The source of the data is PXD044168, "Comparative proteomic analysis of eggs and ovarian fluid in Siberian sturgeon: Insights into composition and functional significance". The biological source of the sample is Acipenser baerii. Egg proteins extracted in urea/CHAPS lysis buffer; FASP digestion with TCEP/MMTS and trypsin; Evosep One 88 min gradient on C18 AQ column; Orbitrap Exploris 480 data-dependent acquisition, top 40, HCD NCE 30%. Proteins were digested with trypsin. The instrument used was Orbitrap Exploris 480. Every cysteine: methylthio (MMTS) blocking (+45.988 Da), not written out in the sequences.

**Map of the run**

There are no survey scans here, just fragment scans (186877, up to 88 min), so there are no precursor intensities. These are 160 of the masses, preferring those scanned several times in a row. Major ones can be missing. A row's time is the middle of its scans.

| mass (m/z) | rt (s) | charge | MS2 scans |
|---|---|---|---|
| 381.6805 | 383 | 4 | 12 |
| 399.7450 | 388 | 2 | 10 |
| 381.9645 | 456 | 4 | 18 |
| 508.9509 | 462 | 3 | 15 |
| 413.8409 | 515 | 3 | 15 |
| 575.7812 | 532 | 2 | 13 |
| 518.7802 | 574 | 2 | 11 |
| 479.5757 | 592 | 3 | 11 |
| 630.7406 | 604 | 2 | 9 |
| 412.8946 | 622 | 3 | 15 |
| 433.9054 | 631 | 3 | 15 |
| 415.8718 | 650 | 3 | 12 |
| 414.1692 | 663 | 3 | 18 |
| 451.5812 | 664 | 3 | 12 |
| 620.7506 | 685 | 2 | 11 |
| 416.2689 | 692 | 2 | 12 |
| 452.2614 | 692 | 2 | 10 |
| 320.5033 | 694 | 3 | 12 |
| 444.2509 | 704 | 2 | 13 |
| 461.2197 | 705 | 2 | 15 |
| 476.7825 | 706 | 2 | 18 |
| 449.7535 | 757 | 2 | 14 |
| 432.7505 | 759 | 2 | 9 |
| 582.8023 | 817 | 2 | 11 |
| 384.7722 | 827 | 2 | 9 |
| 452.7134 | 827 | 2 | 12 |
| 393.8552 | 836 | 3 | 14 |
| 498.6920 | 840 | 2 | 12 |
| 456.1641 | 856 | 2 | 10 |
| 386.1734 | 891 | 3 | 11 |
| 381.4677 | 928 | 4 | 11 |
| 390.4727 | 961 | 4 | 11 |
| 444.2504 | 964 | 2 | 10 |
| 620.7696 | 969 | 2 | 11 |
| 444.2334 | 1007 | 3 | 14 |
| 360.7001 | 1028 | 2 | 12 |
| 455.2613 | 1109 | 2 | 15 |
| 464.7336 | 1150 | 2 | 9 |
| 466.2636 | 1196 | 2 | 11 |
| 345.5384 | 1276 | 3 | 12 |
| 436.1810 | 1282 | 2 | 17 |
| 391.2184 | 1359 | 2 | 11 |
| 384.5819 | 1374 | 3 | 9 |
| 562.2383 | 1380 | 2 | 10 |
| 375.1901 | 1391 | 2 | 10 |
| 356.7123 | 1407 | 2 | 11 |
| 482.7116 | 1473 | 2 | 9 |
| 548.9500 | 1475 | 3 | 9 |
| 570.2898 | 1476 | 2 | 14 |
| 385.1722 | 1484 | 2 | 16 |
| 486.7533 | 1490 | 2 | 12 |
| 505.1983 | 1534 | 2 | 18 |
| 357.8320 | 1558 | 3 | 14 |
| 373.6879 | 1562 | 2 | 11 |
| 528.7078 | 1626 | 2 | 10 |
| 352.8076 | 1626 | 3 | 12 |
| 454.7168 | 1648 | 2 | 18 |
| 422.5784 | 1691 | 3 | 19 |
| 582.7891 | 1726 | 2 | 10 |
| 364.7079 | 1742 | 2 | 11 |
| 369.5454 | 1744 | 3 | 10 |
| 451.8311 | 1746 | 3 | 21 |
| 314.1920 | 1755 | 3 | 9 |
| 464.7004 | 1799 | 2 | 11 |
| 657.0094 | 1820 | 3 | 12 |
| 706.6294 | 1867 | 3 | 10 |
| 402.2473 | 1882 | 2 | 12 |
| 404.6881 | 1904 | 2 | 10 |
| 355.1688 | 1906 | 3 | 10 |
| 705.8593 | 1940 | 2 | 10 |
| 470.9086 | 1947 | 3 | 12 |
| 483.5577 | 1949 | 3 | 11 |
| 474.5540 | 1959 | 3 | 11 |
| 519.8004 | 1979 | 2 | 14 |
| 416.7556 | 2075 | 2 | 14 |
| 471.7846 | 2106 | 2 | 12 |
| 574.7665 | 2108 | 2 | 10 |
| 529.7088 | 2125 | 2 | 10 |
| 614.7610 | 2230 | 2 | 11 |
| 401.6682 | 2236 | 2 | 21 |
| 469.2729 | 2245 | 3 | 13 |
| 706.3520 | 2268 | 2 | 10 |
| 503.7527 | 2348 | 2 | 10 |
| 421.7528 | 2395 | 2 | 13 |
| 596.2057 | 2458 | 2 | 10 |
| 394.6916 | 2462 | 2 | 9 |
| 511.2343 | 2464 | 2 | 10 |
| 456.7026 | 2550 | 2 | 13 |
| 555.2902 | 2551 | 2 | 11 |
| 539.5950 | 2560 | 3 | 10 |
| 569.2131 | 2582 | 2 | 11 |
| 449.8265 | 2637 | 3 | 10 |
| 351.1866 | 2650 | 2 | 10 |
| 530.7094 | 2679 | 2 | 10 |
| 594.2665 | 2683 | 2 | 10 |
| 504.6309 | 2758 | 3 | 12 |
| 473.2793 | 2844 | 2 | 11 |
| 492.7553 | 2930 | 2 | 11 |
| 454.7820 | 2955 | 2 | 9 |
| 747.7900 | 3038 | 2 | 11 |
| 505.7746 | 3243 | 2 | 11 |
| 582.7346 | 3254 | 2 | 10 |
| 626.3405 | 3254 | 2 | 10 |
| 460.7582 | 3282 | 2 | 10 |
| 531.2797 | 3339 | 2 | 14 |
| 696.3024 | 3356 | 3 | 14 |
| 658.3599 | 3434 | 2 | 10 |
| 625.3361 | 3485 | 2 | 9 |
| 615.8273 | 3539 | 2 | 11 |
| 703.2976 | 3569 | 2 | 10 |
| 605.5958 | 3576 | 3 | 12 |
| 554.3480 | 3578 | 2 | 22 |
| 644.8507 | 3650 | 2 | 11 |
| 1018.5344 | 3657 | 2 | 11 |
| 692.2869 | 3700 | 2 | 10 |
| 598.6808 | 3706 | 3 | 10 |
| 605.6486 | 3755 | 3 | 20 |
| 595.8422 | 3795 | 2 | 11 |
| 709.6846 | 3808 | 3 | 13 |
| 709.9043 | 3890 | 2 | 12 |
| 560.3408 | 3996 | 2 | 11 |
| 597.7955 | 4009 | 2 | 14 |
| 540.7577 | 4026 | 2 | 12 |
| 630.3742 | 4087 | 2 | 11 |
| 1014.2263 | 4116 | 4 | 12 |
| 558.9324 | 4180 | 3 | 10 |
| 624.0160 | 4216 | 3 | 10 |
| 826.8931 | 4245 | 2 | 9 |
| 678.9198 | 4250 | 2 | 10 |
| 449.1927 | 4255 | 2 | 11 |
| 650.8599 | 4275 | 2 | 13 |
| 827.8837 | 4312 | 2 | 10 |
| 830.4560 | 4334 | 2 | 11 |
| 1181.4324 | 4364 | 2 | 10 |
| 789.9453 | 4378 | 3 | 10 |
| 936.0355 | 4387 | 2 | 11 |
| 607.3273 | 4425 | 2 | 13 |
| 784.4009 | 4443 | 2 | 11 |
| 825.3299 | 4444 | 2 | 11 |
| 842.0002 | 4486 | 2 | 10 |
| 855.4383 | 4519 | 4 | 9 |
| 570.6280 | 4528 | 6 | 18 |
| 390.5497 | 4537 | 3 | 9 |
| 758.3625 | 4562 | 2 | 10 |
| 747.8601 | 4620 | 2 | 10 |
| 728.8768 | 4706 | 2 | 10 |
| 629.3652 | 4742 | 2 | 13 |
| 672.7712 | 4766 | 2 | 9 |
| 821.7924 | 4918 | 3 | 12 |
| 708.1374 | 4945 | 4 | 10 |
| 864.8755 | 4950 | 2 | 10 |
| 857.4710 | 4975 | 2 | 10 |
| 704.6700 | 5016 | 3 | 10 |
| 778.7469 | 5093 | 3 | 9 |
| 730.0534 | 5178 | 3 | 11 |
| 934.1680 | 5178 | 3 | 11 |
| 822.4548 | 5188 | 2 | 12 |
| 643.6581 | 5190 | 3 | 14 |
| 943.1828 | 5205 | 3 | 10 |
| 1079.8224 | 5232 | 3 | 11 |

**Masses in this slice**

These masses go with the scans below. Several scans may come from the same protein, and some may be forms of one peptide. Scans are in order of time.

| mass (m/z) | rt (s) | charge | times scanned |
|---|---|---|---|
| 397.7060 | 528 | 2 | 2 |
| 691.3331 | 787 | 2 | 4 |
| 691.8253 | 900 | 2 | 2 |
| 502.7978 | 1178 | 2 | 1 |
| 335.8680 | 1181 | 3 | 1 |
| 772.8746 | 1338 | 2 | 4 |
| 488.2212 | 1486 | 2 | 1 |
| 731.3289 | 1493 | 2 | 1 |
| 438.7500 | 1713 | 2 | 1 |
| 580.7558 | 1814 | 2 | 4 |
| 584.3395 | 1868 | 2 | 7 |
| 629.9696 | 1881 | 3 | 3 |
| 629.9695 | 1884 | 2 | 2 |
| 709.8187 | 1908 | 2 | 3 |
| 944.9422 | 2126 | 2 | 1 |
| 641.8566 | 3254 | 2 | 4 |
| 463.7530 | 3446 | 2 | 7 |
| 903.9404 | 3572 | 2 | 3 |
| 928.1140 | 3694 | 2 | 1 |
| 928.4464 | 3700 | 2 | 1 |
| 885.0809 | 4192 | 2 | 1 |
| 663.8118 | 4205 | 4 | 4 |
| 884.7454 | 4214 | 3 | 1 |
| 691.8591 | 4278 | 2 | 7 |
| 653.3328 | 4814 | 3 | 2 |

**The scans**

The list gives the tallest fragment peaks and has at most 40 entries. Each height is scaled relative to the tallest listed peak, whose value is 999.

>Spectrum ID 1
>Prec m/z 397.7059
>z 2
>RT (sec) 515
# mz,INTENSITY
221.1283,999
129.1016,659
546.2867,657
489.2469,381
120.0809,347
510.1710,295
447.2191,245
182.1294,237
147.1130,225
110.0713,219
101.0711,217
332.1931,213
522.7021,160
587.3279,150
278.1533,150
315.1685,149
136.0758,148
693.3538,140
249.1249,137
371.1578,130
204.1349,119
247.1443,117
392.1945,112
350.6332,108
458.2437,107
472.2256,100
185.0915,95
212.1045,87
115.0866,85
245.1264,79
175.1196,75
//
Proposed peptide: TFVDQGK
Probability correct: 0.99
Protein: Protein disulfide-isomerase (EOD39_17582, A0A444V327, Acipenser ruthenus)
Fragment matches: 221.1283 a2, 129.1016 y1-H2O, 546.2867 y5, 120.0809 imm(F), 447.2191 y4, 147.1130 y1, 101.0711 imm(Q), 332.1931 y3, 315.1685 y3-NH3, 693.3538 y6, 249.1249 b2, 204.1349 y2, 247.1443 int FV

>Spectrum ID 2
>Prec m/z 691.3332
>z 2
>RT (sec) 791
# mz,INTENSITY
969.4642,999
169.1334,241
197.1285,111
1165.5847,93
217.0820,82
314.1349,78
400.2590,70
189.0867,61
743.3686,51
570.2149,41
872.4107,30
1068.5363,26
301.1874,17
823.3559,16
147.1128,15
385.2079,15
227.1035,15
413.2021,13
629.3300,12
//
Proposed peptide: SEPVPENNDGPVK
Probability correct: 0.99
Protein: Protein disulfide-isomerase (EOD39_17582, A0A444V327, Acipenser ruthenus)
Fragment matches: 969.4642 y9, 169.1334 int PV-CO, 197.1285 int PV, 1165.5847 y11, 217.0820 b2, 314.1349 b3, 400.2590 y4, 189.0867 a2, 743.3686 y7, 570.2149 int PENND, 872.4107 y8, 1068.5363 y10, 147.1128 y1, 385.2079 a4, 227.1035 int EP, 413.2021 b4, 629.3300 y6

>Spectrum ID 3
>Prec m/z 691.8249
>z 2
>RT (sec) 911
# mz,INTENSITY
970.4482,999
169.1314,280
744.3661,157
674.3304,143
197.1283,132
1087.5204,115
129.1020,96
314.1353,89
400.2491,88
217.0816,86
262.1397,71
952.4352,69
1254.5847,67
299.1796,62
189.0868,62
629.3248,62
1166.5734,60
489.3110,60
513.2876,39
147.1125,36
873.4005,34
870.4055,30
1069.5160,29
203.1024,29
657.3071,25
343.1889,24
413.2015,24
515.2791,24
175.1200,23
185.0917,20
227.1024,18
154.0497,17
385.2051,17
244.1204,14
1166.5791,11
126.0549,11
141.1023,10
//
Relative to scan 2, the neutral mass is about 0.98 Da heavier. Recurring here: that scan's b2, b3, b4, y1, y4 and y6. Moved by the same mass: that scan's y7 to 744.3661, y8 to 873.4005, y9 to 970.4482, y10 to 1069.5160, y11 to 1166.5734.
Proposed peptide: SEPVPEN(deam)NDGPVK
Probability correct: 0.95
Protein: Protein disulfide-isomerase (EOD39_17582, A0A444V327, Acipenser ruthenus)
Fragment matches: 970.4482 y9, 744.3661 y7, 197.1283 int PV, 129.1020 y1-H2O, 314.1353 b3, 400.2491 y4, 217.0816 b2, 952.4352 y9-H2O, 189.0868 a2, 629.3248 y6, 1166.5734 y11, 147.1125 y1, 873.4005 y8, 1069.5160 y10, 413.2015 b4, 515.2791 y5, 227.1024 int EP, 385.2051 a4

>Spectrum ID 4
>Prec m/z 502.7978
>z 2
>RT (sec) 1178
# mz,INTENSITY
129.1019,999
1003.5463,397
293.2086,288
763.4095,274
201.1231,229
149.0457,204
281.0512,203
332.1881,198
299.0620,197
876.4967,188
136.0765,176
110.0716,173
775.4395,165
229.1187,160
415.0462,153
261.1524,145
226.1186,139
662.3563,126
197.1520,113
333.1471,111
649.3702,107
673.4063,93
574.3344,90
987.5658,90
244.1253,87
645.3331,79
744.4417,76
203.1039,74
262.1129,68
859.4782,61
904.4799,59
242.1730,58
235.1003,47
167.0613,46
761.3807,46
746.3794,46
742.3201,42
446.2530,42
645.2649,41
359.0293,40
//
Proposed peptide: KLNFAVANK
Probability correct: 0.99
Protein: Protein disulfide-isomerase (EOD39_17582, A0A444V327, Acipenser ruthenus)
Fragment matches: 129.1019 y1-H2O, 763.4095 y7, 332.1881 y3, 876.4967 y8, 261.1524 y2, 649.3702 y6, 673.4063 b6, 574.3344 b5, 244.1253 y2-NH3, 744.4417 b7, 859.4782 y8-NH3, 746.3794 y7-NH3

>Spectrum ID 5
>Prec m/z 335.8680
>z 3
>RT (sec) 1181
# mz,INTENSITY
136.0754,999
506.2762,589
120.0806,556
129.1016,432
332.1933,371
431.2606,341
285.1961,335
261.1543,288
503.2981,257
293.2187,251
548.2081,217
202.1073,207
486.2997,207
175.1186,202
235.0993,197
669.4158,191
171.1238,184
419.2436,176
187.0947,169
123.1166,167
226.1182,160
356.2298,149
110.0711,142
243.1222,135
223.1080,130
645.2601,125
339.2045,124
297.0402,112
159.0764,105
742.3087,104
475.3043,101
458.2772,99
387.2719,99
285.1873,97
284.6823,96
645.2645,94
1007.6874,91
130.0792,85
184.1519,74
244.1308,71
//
Proposed peptide: KLNFAVANK via the M+1 peak
Probability correct: 0.99
Protein: Protein disulfide-isomerase (EOD39_17582, A0A444V327, Acipenser ruthenus)
Fragment matches: 120.0806 imm(F), 129.1016 y1-H2O, 332.1933 y3, 431.2606 y4, 261.1543 y2, 503.2981 b4, 356.2298 b3, 339.2045 b3-NH3, 475.3043 a4, 244.1308 y2-NH3

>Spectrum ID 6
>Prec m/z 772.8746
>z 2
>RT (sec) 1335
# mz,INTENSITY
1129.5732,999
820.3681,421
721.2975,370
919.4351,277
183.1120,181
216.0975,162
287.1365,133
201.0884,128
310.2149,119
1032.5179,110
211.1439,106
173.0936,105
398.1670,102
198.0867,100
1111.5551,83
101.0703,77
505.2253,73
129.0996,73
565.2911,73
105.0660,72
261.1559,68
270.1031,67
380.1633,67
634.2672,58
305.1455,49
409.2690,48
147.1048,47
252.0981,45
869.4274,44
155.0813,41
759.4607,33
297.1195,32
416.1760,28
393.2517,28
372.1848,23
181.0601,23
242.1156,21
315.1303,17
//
Proposed peptide: EASQPLVVSEDENK
Probability correct: 0.99
Protein: Protein disulfide-isomerase (EOD39_17582, A0A444V327, Acipenser ruthenus)
Fragment matches: 1129.5732 y10, 820.3681 y7, 721.2975 y6, 919.4351 y8, 216.0975 int SQ, 287.1365 int ASQ, 201.0884 b2, 310.2149 int PLV, 1032.5179 y9, 211.1439 int PL, 173.0936 a2, 398.1670 b4-H2O, 198.0867 int SQ-H2O, 1111.5551 y10-H2O, 101.0703 imm(Q), 505.2253 y4, 565.2911 y10++, 261.1559 y2, 634.2672 y5, 416.1760 b4, 372.1848 y3-H2O

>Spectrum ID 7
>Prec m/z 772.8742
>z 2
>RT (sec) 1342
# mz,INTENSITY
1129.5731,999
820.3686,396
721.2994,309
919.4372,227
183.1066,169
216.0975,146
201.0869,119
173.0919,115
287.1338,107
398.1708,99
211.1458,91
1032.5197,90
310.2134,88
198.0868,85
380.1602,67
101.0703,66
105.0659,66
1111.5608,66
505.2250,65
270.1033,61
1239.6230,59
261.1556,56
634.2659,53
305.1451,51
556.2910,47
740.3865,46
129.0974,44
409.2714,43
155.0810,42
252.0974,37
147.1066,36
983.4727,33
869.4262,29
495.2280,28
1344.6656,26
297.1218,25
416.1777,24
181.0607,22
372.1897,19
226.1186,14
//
The same precursor as scan 6 and at about the same time. Shared peaks include that scan's y2, y4, y5, y6, y7, y8, y9 and y10.
Proposed peptide: EASQPLVVSEDENK
Probability correct: 0.99
Protein: Protein disulfide-isomerase (EOD39_17582, A0A444V327, Acipenser ruthenus)
Fragment matches: 1129.5731 y10, 820.3686 y7, 721.2994 y6, 919.4372 y8, 216.0975 int SQ, 201.0869 b2, 173.0919 a2, 287.1338 int ASQ, 398.1708 b4-H2O, 211.1458 int PL, 1032.5197 y9, 310.2134 int PLV, 198.0868 int SQ-H2O, 101.0703 imm(Q), 1111.5608 y10-H2O, 505.2250 y4, 1239.6230 y11-H2O, 261.1556 y2, 634.2659 y5, 1344.6656 y12, 416.1777 b4, 372.1897 y3-H2O, 226.1186 int QP

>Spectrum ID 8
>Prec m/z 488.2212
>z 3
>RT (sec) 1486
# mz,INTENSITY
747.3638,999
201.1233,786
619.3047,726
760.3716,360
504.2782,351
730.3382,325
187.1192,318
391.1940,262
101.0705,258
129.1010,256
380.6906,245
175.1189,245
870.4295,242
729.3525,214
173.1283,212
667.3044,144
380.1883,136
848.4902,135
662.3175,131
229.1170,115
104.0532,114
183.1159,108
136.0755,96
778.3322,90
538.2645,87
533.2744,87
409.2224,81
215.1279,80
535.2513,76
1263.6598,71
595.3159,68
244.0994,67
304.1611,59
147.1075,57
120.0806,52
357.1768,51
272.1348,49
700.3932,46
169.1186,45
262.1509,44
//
Proposed peptide: GDKYAMQEEFSR via the M+2 peak
Probability correct: 0.90
Protein: Protein disulfide-isomerase (EOD39_17582, A0A444V327, Acipenser ruthenus)
Fragment matches: 101.0705 imm(Q), 175.1189 y1, 667.3044 y5, 104.0532 imm(M), 136.0755 imm(Y), 778.3322 y6-NH3, 538.2645 y4, 409.2224 y3, 535.2513 b5, 120.0806 imm(F), 262.1509 y2

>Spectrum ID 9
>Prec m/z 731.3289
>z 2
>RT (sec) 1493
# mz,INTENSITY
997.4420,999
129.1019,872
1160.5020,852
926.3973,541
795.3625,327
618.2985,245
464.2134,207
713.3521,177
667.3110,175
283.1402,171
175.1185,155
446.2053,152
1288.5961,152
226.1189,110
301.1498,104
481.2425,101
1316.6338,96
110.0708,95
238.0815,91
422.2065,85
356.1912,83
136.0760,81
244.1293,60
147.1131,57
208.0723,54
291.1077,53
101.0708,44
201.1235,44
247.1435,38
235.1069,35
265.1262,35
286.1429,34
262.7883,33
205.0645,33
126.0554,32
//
Proposed peptide: GDKYAMQEEFSR via the M+1 peak
Probability correct: 0.99
Protein: Protein disulfide-isomerase (EOD39_17582, A0A444V327, Acipenser ruthenus)
Fragment matches: 997.4420 y8, 1160.5020 y9, 926.3973 y7, 795.3625 y6, 464.2134 b4, 283.1402 b3-H2O, 175.1185 y1, 446.2053 b4-H2O, 1288.5961 y10, 301.1498 b3, 136.0760 imm(Y), 244.1293 int DK, 101.0708 imm(Q), 235.1069 int YA

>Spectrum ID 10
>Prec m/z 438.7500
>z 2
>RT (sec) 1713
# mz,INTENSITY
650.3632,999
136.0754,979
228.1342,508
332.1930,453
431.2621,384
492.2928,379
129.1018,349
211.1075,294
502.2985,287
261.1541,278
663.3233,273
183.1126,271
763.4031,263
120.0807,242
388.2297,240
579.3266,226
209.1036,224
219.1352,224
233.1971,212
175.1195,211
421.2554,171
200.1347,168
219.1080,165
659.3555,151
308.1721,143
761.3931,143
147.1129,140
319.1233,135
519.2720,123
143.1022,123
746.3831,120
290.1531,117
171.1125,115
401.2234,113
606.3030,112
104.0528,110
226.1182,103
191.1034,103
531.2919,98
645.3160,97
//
Relative to scan 4, the neutral mass is about 128.10 Da lighter. The peaks in common include that scan's y2, y3 and y7.
Proposed peptide: LNFAVANK
Probability correct: 0.99
Protein: Protein disulfide-isomerase (EOD39_17582, A0A444V327, Acipenser ruthenus)
Fragment matches: 228.1342 b2, 332.1930 y3, 431.2621 y4, 129.1018 y1-H2O, 211.1075 b2-NH3, 502.2985 y5, 261.1541 y2, 763.4031 y7, 120.0807 imm(F), 147.1129 y1, 746.3831 y7-NH3

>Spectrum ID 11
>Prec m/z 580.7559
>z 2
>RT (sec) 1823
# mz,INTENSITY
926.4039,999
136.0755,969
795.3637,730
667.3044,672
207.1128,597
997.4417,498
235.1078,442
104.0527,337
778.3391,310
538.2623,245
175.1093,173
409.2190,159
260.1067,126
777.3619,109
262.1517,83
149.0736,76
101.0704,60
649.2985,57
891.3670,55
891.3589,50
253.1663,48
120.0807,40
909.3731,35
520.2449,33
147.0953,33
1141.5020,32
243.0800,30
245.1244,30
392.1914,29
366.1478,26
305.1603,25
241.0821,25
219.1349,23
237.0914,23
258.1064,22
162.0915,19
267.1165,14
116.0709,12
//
Proposed peptide: YAMQEEFSR
Probability correct: 0.99
Protein: Protein disulfide-isomerase (EOD39_17582, A0A444V327, Acipenser ruthenus)
Fragment matches: 926.4039 y7, 136.0755 imm(Y), 795.3637 y6, 667.3044 y5, 207.1128 a2, 997.4417 y8, 235.1078 b2, 104.0527 imm(M), 778.3391 y6-NH3, 538.2623 y4, 409.2190 y3, 260.1067 int MQ, 262.1517 y2, 101.0704 imm(Q), 649.2985 y5-H2O, 120.0807 imm(F), 909.3731 y7-NH3, 245.1244 y2-NH3, 392.1914 y3-NH3, 366.1478 b3, 258.1064 int QE

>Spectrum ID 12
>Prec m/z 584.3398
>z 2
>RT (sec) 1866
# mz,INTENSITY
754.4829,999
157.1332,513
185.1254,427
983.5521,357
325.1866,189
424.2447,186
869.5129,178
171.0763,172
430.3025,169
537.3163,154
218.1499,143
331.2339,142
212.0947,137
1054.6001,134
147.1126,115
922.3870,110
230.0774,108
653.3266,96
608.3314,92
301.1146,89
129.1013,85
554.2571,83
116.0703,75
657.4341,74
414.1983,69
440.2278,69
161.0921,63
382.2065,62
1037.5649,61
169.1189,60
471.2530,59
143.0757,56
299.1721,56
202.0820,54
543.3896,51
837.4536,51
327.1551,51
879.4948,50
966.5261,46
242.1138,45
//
Proposed peptide: LANDPNIVIAK
Probability correct: 0.99
Protein: Protein disulfide-isomerase (EOD39_17582, A0A444V327, Acipenser ruthenus)
Fragment matches: 754.4829 y7, 157.1332 a2, 185.1254 b2, 983.5521 y9, 325.1866 int PNI, 869.5129 y8, 430.3025 y4, 218.1499 y2, 331.2339 y3, 1054.6001 y10, 147.1126 y1, 230.0774 int ND, 301.1146 int AND, 129.1013 y1-H2O, 657.4341 y6, 414.1983 b4, 1037.5649 y10-NH3, 299.1721 b3, 202.0820 int ND-CO, 543.3896 y5, 837.4536 b8, 966.5261 y9-NH3

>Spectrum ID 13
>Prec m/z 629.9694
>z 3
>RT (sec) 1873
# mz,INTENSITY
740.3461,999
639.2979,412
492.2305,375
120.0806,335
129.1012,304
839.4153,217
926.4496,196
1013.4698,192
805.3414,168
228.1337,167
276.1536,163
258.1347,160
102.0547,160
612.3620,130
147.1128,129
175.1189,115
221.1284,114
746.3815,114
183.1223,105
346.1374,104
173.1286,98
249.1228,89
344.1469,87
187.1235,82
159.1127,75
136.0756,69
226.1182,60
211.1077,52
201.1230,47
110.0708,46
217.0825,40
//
Proposed peptide: LNNKFEESSVTFSEEK
Probability correct: 0.99
Protein: Protein disulfide-isomerase (EOD39_17582, A0A444V327, Acipenser ruthenus)
Fragment matches: 740.3461 y6, 639.2979 y5, 492.2305 y4, 120.0806 imm(F), 129.1012 y1-H2O, 839.4153 y7, 926.4496 y8, 1013.4698 y9, 228.1337 b2, 276.1536 y2, 102.0547 imm(E), 147.1128 y1, 221.1284 int TF-CO, 746.3815 b6, 173.1286 int VT-CO, 249.1228 int TF, 211.1077 b2-NH3, 201.1230 int VT, 217.0825 int ES

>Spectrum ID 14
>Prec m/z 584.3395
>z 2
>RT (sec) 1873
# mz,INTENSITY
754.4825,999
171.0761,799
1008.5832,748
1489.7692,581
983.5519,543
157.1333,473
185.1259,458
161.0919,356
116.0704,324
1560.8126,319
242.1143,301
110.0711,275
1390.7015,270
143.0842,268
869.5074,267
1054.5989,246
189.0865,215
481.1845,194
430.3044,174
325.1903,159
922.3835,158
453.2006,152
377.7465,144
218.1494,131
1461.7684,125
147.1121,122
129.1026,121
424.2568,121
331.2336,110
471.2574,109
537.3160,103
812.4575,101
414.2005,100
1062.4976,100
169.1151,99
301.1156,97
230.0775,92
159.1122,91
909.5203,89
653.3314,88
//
The same precursor as scan 12 and at about the same time. Shared peaks include scan 12's y1, y2, y3, y4, y7, y8, y9 and y10.
Proposed peptide: LANDPNIVIAK
Probability correct: 0.99
Protein: Protein disulfide-isomerase (EOD39_17582, A0A444V327, Acipenser ruthenus)
Fragment matches: 754.4825 y7, 983.5519 y9, 157.1333 a2, 185.1259 b2, 869.5074 y8, 1054.5989 y10, 430.3044 y4, 377.7465 y7++, 218.1494 y2, 147.1121 y1, 129.1026 y1-H2O, 424.2568 int PNIV, 331.2336 y3, 414.2005 b4, 301.1156 int AND

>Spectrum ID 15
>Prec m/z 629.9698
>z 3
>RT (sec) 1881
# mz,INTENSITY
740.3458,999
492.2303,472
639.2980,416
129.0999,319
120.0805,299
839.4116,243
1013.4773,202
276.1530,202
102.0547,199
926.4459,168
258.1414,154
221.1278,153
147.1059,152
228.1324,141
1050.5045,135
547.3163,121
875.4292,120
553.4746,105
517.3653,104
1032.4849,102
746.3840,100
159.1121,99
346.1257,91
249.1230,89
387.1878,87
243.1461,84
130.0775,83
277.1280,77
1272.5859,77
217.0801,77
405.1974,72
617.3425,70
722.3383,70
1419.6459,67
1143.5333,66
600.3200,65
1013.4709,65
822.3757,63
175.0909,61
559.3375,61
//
The same precursor as scan 13 and at about the same time. Shared peaks include that scan's b6, y2, y4, y5, y6, y7, y8 and y9.
Proposed peptide: LNNKFEESSVTFSEEK
Probability correct: 0.99
Protein: Protein disulfide-isomerase (EOD39_17582, A0A444V327, Acipenser ruthenus)
Fragment matches: 740.3458 y6, 492.2303 y4, 639.2980 y5, 120.0805 imm(F), 839.4116 y7, 1013.4773 y9, 276.1530 y2, 102.0547 imm(E), 926.4459 y8, 258.1414 y2-H2O, 221.1278 int TF-CO, 228.1324 b2, 875.4292 b7, 746.3840 b6, 346.1257 int EES, 249.1230 int TF, 387.1878 y3-H2O, 243.1461 int NK, 217.0801 int ES, 405.1974 y3, 617.3425 b5, 722.3383 y6-H2O, 600.3200 b5-NH3

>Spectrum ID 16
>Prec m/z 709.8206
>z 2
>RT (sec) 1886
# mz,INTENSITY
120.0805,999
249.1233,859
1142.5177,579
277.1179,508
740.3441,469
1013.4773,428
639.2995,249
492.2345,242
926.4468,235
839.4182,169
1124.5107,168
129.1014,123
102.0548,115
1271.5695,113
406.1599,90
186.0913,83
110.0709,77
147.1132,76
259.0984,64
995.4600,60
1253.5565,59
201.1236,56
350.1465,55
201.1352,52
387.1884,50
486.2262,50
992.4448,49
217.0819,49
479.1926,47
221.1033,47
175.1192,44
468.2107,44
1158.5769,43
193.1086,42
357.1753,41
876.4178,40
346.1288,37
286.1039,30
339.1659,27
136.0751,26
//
Relative to scan 13, this peptide measures about 469.26 Da lighter. The peaks in common include that scan's y1, y4, y5, y6, y7, y8 and y9. Moved by the same mass: scan 13's b6 to 277.1179 (b2 here).
Proposed peptide: FEESSVTFSEEK
Probability correct: 0.99
Protein: Protein disulfide-isomerase (EOD39_17582, A0A444V327, Acipenser ruthenus)
Fragment matches: 120.0805 imm(F), 249.1233 a2, 1142.5177 y10, 277.1179 b2, 740.3441 y6, 1013.4773 y9, 639.2995 y5, 492.2345 y4, 926.4468 y8, 839.4182 y7, 1124.5107 y10-H2O, 129.1014 y1-H2O, 102.0548 imm(E), 1271.5695 y11, 406.1599 b3, 147.1132 y1, 995.4600 y9-H2O, 1253.5565 y11-H2O, 201.1236 int VT, 387.1884 y3-H2O, 217.0819 int ES

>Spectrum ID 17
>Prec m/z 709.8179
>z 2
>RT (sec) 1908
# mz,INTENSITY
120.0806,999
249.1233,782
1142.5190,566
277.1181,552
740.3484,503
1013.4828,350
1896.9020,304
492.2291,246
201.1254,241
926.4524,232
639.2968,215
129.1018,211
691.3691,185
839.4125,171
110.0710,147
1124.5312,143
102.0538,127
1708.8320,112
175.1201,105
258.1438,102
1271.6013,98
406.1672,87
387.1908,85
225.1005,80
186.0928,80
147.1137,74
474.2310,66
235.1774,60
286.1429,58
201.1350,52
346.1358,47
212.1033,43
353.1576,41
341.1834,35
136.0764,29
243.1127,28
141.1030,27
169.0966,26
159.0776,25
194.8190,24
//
Same precursor as scan 16 and at about the same time. The peaks in common include that scan's y1, y4, y5, y6, y7, y8, y9 and y10.
Proposed peptide: FEESSVTFSEEK
Probability correct: 0.99
Protein: Protein disulfide-isomerase (EOD39_17582, A0A444V327, Acipenser ruthenus)
Fragment matches: 120.0806 imm(F), 249.1233 a2, 1142.5190 y10, 277.1181 b2, 740.3484 y6, 1013.4828 y9, 492.2291 y4, 201.1254 int VT, 926.4524 y8, 639.2968 y5, 129.1018 y1-H2O, 839.4125 y7, 1124.5312 y10-H2O, 102.0538 imm(E), 258.1438 y2-H2O, 406.1672 b3, 387.1908 y3-H2O, 147.1137 y1

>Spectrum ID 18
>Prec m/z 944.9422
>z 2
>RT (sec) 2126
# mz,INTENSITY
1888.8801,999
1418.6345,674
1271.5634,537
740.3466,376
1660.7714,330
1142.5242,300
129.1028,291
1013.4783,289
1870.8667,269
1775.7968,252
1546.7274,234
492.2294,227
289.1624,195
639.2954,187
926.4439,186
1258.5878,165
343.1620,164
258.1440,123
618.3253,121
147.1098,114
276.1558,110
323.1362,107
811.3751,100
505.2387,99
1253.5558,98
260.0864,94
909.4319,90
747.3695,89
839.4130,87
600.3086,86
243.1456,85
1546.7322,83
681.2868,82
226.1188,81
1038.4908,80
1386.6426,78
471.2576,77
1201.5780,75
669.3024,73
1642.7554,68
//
Relative to scan 15, the neutral mass is about 0.98 Da heavier. The peaks in common include scan 15's y2, y4, y5, y6, y7, y8 and y9. Moved by the same mass: scan 15's b5 to 618.3253, b6 to 747.3695.
Proposed peptide: LN(deam)NKFEESSVTFSEEK
Probability correct: 0.85
Not ruled out: LNN(deam)KFEESSVTFSEEK, probability 0.10
The fragments leave the site open.
Protein: Protein disulfide-isomerase (EOD39_17582, A0A444V327, Acipenser ruthenus)
Fragment matches (best match): 1888.8801 precursor, 1418.6345 y12, 1271.5634 y11, 740.3466 y6, 1660.7714 y14, 1142.5242 y10, 129.1028 y1-H2O, 1013.4783 y9, 1775.7968 y15, 1546.7274 y13, 492.2294 y4, 639.2954 y5, 926.4439 y8, 343.1620 b3, 258.1440 y2-H2O, 618.3253 b5, 276.1558 y2, 505.2387 int N(deam)NKF, 1253.5558 y11-H2O, 747.3695 b6, 839.4130 y7, 600.3086 b5-H2O, 243.1456 int NK, 471.2576 b4, 1642.7554 y14-H2O

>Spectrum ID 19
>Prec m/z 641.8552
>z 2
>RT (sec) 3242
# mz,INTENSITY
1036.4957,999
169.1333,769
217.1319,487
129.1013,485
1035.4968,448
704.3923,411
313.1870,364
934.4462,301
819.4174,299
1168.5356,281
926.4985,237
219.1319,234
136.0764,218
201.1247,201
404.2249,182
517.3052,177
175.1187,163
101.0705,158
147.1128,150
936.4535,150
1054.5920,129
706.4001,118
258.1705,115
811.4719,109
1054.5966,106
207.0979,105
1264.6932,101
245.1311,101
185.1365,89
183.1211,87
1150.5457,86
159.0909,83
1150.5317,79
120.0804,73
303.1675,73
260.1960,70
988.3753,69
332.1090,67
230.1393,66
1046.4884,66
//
Proposed peptide: EVKDFIQYLK
Probability correct: 0.90
Protein: Protein disulfide-isomerase (EOD39_17582, A0A444V327, Acipenser ruthenus)
Fragment matches: 129.1013 y1-H2O, 926.4985 y7, 136.0764 imm(Y), 201.1247 a2, 101.0705 imm(Q), 147.1128 y1, 1054.5920 y8, 811.4719 y6, 120.0804 imm(F), 260.1960 y2

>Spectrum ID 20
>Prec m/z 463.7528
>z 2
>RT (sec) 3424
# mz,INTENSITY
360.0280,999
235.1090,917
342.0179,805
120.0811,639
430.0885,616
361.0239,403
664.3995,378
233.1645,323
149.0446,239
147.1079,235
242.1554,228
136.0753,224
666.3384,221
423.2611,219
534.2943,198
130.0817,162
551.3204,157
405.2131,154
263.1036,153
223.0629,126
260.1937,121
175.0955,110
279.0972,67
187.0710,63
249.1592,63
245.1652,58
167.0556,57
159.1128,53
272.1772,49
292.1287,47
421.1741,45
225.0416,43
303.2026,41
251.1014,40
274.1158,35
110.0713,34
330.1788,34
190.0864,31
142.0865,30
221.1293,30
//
Proposed peptide: DFIQYLK
Probability correct: 0.95
Protein: Protein disulfide-isomerase (EOD39_17582, A0A444V327, Acipenser ruthenus)
Fragment matches: 235.1090 a2, 120.0811 imm(F), 664.3995 y5, 136.0753 imm(Y), 423.2611 y3, 534.2943 y4-NH3, 551.3204 y4, 405.2131 int IQY, 263.1036 b2, 260.1937 y2

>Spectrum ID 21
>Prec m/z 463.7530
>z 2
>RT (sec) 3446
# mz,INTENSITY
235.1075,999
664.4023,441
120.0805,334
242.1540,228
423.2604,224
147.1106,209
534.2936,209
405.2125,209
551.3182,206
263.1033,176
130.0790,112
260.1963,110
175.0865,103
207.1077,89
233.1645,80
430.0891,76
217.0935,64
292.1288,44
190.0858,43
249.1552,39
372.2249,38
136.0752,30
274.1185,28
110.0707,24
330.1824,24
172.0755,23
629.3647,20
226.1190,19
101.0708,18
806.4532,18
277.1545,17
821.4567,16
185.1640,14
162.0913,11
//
The same precursor as scan 20 and at about the same time. The peaks in common include that scan's b2, y2, y3, y4 and y5.
Proposed peptide: DFIQYLK
Probability correct: 0.99
Protein: Protein disulfide-isomerase (EOD39_17582, A0A444V327, Acipenser ruthenus)
Fragment matches: 235.1075 a2, 664.4023 y5, 120.0805 imm(F), 423.2604 y3, 147.1106 y1, 534.2936 y4-NH3, 405.2125 int IQY, 551.3182 y4, 263.1033 b2, 260.1963 y2, 292.1288 int QY, 136.0752 imm(Y), 101.0708 imm(Q), 277.1545 int YL

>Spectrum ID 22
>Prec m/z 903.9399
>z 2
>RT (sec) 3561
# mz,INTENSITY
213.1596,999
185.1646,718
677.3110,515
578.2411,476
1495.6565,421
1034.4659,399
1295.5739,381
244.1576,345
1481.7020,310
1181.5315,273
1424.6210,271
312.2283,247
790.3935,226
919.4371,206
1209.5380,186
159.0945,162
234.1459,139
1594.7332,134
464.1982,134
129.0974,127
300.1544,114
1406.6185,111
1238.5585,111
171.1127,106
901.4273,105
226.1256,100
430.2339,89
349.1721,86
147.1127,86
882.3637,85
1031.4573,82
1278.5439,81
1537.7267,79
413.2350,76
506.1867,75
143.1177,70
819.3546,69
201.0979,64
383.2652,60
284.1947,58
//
Proposed peptide: VLVAENFDEIVNDDSK
Probability correct: 0.99
Protein: Protein disulfide-isomerase (EOD39_17582, A0A444V327, Acipenser ruthenus)
Fragment matches: 213.1596 b2, 185.1646 a2, 677.3110 y6, 578.2411 y5, 1495.6565 y13, 1034.4659 y9, 1295.5739 y11, 1181.5315 y10, 1424.6210 y12, 312.2283 b3, 790.3935 y7, 919.4371 y8, 234.1459 y2, 1594.7332 y14, 464.1982 y4, 300.1544 int VAE, 1406.6185 y12-H2O, 171.1127 int VA, 901.4273 y8-H2O, 349.1721 y3, 147.1127 y1, 1278.5439 y11-NH3, 506.1867 int ENFD, 143.1177 int VA-CO, 383.2652 b4, 284.1947 int LVA

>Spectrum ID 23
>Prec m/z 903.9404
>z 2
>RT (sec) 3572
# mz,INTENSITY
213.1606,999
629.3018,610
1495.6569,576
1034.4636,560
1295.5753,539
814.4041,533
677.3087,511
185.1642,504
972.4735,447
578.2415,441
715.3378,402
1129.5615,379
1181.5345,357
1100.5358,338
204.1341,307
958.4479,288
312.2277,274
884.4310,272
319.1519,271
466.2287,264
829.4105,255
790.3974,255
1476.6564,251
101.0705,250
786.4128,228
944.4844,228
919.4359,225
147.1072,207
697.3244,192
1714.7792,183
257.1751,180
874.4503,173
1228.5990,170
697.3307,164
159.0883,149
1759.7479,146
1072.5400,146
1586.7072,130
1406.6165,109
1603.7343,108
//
Same precursor as scan 22 and at about the same time. The peaks in common include that scan's y5, y6, y7, y8, y9, y10, y11 and y13.
Proposed peptide: VLVAENFDEIVNDDSK
Probability correct: 0.99
Protein: Protein disulfide-isomerase (EOD39_17582, A0A444V327, Acipenser ruthenus)
Fragment matches: 213.1606 b2, 1495.6569 y13, 1034.4636 y9, 1295.5753 y11, 677.3087 y6, 185.1642 a2, 578.2415 y5, 1181.5345 y10, 312.2277 b3, 790.3974 y7, 919.4359 y8, 1406.6165 y12-H2O

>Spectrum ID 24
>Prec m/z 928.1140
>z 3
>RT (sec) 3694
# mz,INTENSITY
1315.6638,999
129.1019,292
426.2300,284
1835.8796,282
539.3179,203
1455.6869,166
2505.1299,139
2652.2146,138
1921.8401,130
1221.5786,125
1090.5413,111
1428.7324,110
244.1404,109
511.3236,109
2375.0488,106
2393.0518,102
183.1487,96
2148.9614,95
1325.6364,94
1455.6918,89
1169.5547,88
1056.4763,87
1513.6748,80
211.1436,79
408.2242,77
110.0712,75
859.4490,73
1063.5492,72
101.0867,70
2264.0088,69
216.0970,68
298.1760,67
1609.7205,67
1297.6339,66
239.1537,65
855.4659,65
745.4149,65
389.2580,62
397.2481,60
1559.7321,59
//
Proposed peptide: KFIQDNIFGLCPHMTEDNKDQIK via the M+2 peak
Probability correct: 0.99
Protein: Protein disulfide-isomerase (EOD39_17582, A0A444V327, Acipenser ruthenus)
Fragment matches: 129.1019 y1-H2O, 2505.1299 y21, 2652.2146 y22, 1921.8401 y16, 1221.5786 y10, 1090.5413 y9, 2375.0488 b20-H2O, 2393.0518 b20, 2148.9614 y18, 1325.6364 b11, 1455.6918 y12, 110.0712 imm(H), 859.4490 b7, 1063.5492 b9, 2264.0088 y19, 1297.6339 a11, 745.4149 y6, 389.2580 b3, 1559.7321 b13

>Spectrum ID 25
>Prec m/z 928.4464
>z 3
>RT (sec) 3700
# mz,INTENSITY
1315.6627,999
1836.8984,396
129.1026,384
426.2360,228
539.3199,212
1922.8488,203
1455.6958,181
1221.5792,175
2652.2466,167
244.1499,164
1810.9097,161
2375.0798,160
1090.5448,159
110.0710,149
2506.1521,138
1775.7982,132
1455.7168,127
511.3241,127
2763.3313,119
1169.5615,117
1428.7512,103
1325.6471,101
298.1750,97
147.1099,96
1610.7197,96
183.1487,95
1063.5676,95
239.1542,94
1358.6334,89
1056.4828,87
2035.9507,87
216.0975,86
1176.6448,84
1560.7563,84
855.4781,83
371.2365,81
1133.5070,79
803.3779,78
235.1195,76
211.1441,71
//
Proposed peptide: KFIQDNIFGLCPHMTEDNKDQIK via the M+3 peak
Probability correct: 0.90
Protein: Protein disulfide-isomerase (EOD39_17582, A0A444V327, Acipenser ruthenus)
Fragment matches: 129.1026 y1-H2O, 1455.6958 y12, 1221.5792 y10, 2652.2466 y22, 2375.0798 b20-H2O, 1090.5448 y9, 110.0710 imm(H), 1325.6471 b11, 147.1099 y1, 1063.5676 b9, 1358.6334 y11, 1176.6448 b10

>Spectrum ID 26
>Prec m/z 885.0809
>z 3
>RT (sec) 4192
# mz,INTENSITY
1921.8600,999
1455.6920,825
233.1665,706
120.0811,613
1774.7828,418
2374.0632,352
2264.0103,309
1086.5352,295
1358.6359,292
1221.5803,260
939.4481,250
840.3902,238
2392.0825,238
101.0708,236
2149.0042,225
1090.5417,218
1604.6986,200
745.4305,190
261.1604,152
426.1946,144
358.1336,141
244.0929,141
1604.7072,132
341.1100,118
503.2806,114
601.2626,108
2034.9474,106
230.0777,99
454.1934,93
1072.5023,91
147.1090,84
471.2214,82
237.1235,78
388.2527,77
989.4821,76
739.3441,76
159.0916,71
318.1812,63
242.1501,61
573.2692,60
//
Proposed peptide: FIQDNIFGLCPHMTEDNKDQIK via the M+1 peak
Probability correct: 0.98
Protein: Protein disulfide-isomerase (EOD39_17582, A0A444V327, Acipenser ruthenus)
Fragment matches: 1921.8600 y16, 1455.6920 y12, 233.1665 a2, 120.0811 imm(F), 1774.7828 y15, 2374.0632 y20-H2O, 2264.0103 y19, 1358.6359 y11, 1221.5803 y10, 2392.0825 y20, 101.0708 imm(Q), 2149.0042 y18, 1090.5417 y9, 1604.6986 y13, 745.4305 y6, 261.1604 b2, 358.1336 int QDN, 244.0929 int QD, 503.2806 y4, 601.2626 b5-NH3, 2034.9474 y17, 230.0777 int DN, 471.2214 int IQDN, 388.2527 y3, 989.4821 y8, 318.1812 int IFG, 242.1501 int IQ

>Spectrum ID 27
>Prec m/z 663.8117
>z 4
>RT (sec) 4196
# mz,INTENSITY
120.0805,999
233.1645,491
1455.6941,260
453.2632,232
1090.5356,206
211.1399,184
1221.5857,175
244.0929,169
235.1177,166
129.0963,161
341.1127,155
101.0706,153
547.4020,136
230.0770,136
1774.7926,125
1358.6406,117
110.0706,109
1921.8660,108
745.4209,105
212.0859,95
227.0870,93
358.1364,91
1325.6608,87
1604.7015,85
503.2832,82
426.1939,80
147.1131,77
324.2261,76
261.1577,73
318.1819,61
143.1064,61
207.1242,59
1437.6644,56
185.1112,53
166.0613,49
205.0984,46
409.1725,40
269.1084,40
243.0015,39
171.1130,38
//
Proposed peptide: FIQDNIFGLCPHMTEDNKDQIK
Probability correct: 0.99
Protein: Protein disulfide-isomerase (EOD39_17582, A0A444V327, Acipenser ruthenus)
Fragment matches: 120.0805 imm(F), 233.1645 a2, 1455.6941 y12, 1090.5356 y9, 1221.5857 y10, 244.0929 int QD, 235.1177 int PH, 101.0706 imm(Q), 230.0770 int DN, 1774.7926 y15, 1358.6406 y11, 110.0706 imm(H), 1921.8660 y16, 745.4209 y6, 358.1364 int QDN, 1604.7015 y13, 503.2832 y4, 147.1131 y1, 261.1577 b2, 318.1819 int IFG, 207.1242 int PH-CO, 205.0984 int FG, 269.1084 int HM, 171.1130 int GL

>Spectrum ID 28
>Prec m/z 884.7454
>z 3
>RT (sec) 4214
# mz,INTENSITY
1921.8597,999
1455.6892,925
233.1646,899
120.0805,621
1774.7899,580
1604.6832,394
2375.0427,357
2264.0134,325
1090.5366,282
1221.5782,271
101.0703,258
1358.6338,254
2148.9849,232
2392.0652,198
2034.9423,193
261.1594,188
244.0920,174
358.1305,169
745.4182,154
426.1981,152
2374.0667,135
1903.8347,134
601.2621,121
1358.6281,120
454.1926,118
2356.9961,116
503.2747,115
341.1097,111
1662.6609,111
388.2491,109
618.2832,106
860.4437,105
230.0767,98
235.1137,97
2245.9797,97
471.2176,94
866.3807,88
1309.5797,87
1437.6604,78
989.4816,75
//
The same neutral mass as scan 27, in a different charge state and at about the same time. Recurring here: scan 27's y6, y9, y10, y11, y12, y13, y15 and y16.
Proposed peptide: FIQDNIFGLCPHMTEDNKDQIK
Probability correct: 0.99
Protein: Protein disulfide-isomerase (EOD39_17582, A0A444V327, Acipenser ruthenus)
Fragment matches: 1921.8597 y16, 1455.6892 y12, 233.1646 a2, 120.0805 imm(F), 1774.7899 y15, 1604.6832 y13, 2264.0134 y19, 1090.5366 y9, 1221.5782 y10, 101.0703 imm(Q), 1358.6338 y11, 2148.9849 y18, 2392.0652 y20, 2034.9423 y17, 261.1594 b2, 244.0920 int QD, 745.4182 y6, 2374.0667 y20-H2O, 1903.8347 y16-H2O, 601.2621 b5-NH3, 618.2832 b5, 860.4437 y7, 230.0767 int DN, 471.2176 int IQDN, 989.4816 y8

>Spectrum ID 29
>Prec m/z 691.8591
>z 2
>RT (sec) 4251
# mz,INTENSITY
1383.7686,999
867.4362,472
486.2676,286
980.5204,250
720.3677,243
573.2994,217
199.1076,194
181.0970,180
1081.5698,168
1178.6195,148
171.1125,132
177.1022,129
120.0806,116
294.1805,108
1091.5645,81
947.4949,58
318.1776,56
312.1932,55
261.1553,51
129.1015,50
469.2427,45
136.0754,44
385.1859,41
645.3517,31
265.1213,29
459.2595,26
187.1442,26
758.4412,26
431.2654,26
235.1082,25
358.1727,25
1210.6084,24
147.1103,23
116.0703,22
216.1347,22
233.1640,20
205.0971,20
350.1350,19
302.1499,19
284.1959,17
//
Proposed peptide: GFPTIFFSPAGNK
Probability correct: 0.99
Protein: Protein disulfide-isomerase (EOD39_17582, A0A444V327, Acipenser ruthenus)
Fragment matches: 867.4362 y8, 486.2676 y5, 980.5204 y9, 720.3677 y7, 573.2994 y6, 199.1076 int PT, 181.0970 int PT-H2O, 1081.5698 y10, 1178.6195 y11, 171.1125 int PT-CO, 177.1022 a2, 120.0806 imm(F), 294.1805 int PTI-H2O, 318.1776 y3, 312.1932 int PTI, 261.1553 y2, 129.1015 y1-H2O, 469.2427 y5-NH3, 385.1859 b4-H2O, 459.2595 int FPTI, 235.1082 int FS, 147.1103 y1, 205.0971 b2, 302.1499 b3

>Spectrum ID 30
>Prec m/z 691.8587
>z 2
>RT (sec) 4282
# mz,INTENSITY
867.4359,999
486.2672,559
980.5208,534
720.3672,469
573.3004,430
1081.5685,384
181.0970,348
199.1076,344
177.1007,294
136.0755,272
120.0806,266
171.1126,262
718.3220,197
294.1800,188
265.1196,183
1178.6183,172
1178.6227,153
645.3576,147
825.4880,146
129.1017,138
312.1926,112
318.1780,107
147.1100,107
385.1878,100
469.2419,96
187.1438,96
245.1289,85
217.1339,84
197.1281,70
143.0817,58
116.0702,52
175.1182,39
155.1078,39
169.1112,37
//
The same precursor as scan 29. Recurring here: that scan's y3, y5, y6, y7, y8, y9, y10 and y11.
Proposed peptide: GFPTIFFSPAGNK
Probability correct: 0.99
Protein: Protein disulfide-isomerase (EOD39_17582, A0A444V327, Acipenser ruthenus)
Fragment matches: 867.4359 y8, 486.2672 y5, 980.5208 y9, 720.3672 y7, 573.3004 y6, 1081.5685 y10, 181.0970 int PT-H2O, 199.1076 int PT, 177.1007 a2, 120.0806 imm(F), 171.1126 int PT-CO, 294.1800 int PTI-H2O, 1178.6183 y11, 129.1017 y1-H2O, 312.1926 int PTI, 318.1780 y3, 385.1878 b4-H2O, 469.2419 y5-NH3, 245.1289 int FP, 217.1339 int FP-CO

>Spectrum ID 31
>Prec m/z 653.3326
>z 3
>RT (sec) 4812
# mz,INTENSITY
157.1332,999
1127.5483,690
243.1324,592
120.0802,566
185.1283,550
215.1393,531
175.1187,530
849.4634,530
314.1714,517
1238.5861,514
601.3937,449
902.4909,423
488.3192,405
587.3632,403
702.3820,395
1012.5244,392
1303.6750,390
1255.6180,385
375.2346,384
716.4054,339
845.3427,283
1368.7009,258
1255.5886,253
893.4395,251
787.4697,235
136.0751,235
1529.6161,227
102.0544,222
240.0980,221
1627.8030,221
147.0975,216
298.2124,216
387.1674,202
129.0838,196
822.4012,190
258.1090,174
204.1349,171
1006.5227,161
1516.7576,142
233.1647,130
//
Proposed peptide: ALEQFLQDYFDGNLKR via the M+1 peak
Probability correct: 0.99
Protein: Protein disulfide-isomerase (EOD39_17582, A0A444V327, Acipenser ruthenus)
Fragment matches: 157.1332 a2, 1127.5483 y9, 243.1324 int LE, 120.0802 imm(F), 185.1283 b2, 215.1393 int LE-CO, 175.1187 y1, 849.4634 y7, 314.1714 b3, 1238.5861 b10-NH3, 587.3632 y5, 702.3820 b6, 1012.5244 y8, 1255.6180 y10, 1368.7009 y11, 1255.5886 b10, 136.0751 imm(Y), 102.0544 imm(E), 240.0980 int EQ-H2O, 822.4012 y13++, 258.1090 int EQ

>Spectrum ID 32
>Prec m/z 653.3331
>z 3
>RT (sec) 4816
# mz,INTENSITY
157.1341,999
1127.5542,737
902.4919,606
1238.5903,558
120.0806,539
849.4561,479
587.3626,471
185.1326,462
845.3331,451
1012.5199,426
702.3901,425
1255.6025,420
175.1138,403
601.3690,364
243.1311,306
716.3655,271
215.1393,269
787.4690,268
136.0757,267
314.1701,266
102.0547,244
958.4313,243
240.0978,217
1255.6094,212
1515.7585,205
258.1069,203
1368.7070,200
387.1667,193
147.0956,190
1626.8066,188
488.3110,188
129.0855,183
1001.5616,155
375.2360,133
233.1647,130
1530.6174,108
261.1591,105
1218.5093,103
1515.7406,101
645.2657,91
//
Proposed peptide: ALEQFLQDYFDGNLKR via the M+1 peak
Probability correct: 0.99
Protein: Protein disulfide-isomerase (EOD39_17582, A0A444V327, Acipenser ruthenus)
Fragment matches: 157.1341 a2, 1127.5542 y9, 1238.5903 b10-NH3, 120.0806 imm(F), 849.4561 y7, 587.3626 y5, 1012.5199 y8, 702.3901 b6, 1255.6025 b10, 136.0757 imm(Y), 314.1701 b3, 102.0547 imm(E), 240.0978 int EQ-H2O, 1255.6094 y10, 1515.7585 y12, 258.1069 int EQ, 1368.7070 y11, 1626.8066 y13-NH3, 233.1647 int FL-CO, 261.1591 int FL

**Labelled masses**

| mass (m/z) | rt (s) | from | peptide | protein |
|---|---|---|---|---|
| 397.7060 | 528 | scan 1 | TFVDQGK | Protein disulfide-isomerase (A0A444V327) |
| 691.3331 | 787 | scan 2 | SEPVPENNDGPVK | Protein disulfide-isomerase (A0A444V327) |
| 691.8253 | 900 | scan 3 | SEPVPEN(deam)NDGPVK | Protein disulfide-isomerase (A0A444V327) |
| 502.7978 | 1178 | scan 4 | KLNFAVANK | Protein disulfide-isomerase (A0A444V327) |
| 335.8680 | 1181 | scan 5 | KLNFAVANK via the M+1 peak | Protein disulfide-isomerase (A0A444V327) |
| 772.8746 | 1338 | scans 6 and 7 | EASQPLVVSEDENK | Protein disulfide-isomerase (A0A444V327) |
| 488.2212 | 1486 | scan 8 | GDKYAMQEEFSR via the M+2 peak | Protein disulfide-isomerase (A0A444V327) |
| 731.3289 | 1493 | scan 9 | GDKYAMQEEFSR via the M+1 peak | Protein disulfide-isomerase (A0A444V327) |
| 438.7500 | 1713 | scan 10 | LNFAVANK | Protein disulfide-isomerase (A0A444V327) |
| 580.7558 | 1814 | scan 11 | YAMQEEFSR | Protein disulfide-isomerase (A0A444V327) |
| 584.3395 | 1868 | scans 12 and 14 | LANDPNIVIAK | Protein disulfide-isomerase (A0A444V327) |
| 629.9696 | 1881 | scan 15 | LNNKFEESSVTFSEEK | Protein disulfide-isomerase (A0A444V327) |
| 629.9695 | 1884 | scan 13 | LNNKFEESSVTFSEEK | Protein disulfide-isomerase (A0A444V327) |
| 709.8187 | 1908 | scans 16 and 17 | FEESSVTFSEEK | Protein disulfide-isomerase (A0A444V327) |
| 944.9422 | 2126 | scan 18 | LN(deam)NKFEESSVTFSEEK (site uncertain) | Protein disulfide-isomerase (A0A444V327) |
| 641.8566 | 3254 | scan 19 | EVKDFIQYLK | Protein disulfide-isomerase (A0A444V327) |
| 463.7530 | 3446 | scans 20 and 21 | DFIQYLK | Protein disulfide-isomerase (A0A444V327) |
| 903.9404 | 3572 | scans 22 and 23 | VLVAENFDEIVNDDSK | Protein disulfide-isomerase (A0A444V327) |
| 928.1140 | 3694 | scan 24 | KFIQDNIFGLCPHMTEDNKDQIK via the M+2 peak | Protein disulfide-isomerase (A0A444V327) |
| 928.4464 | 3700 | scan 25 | KFIQDNIFGLCPHMTEDNKDQIK via the M+3 peak | Protein disulfide-isomerase (A0A444V327) |
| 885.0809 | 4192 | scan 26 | FIQDNIFGLCPHMTEDNKDQIK via the M+1 peak | Protein disulfide-isomerase (A0A444V327) |
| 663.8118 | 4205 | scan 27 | FIQDNIFGLCPHMTEDNKDQIK | Protein disulfide-isomerase (A0A444V327) |
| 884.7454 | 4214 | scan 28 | FIQDNIFGLCPHMTEDNKDQIK | Protein disulfide-isomerase (A0A444V327) |
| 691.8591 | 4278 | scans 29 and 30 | GFPTIFFSPAGNK | Protein disulfide-isomerase (A0A444V327) |
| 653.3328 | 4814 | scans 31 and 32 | ALEQFLQDYFDGNLKR via the M+1 peak | Protein disulfide-isomerase (A0A444V327) |

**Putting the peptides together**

- Scans 1, 2, 3, 4, 5, 6, 7, 8, 9, 10, 11, 12, 13, 14, 15, 16, 17, 18, 19, 20, 21, 22, 23, 24, 25, 26, 27, 28, 29, 30, 31 and 32: 17 peptides of Protein disulfide-isomerase (EOD39_17582, A0A444V327, Acipenser ruthenus). These scans cover residues 200-215, 223-245, 278-293, 322-333, 337-352, 356-384, 412-422, 438-450, 461-470 and 472-485 of its 555 residues.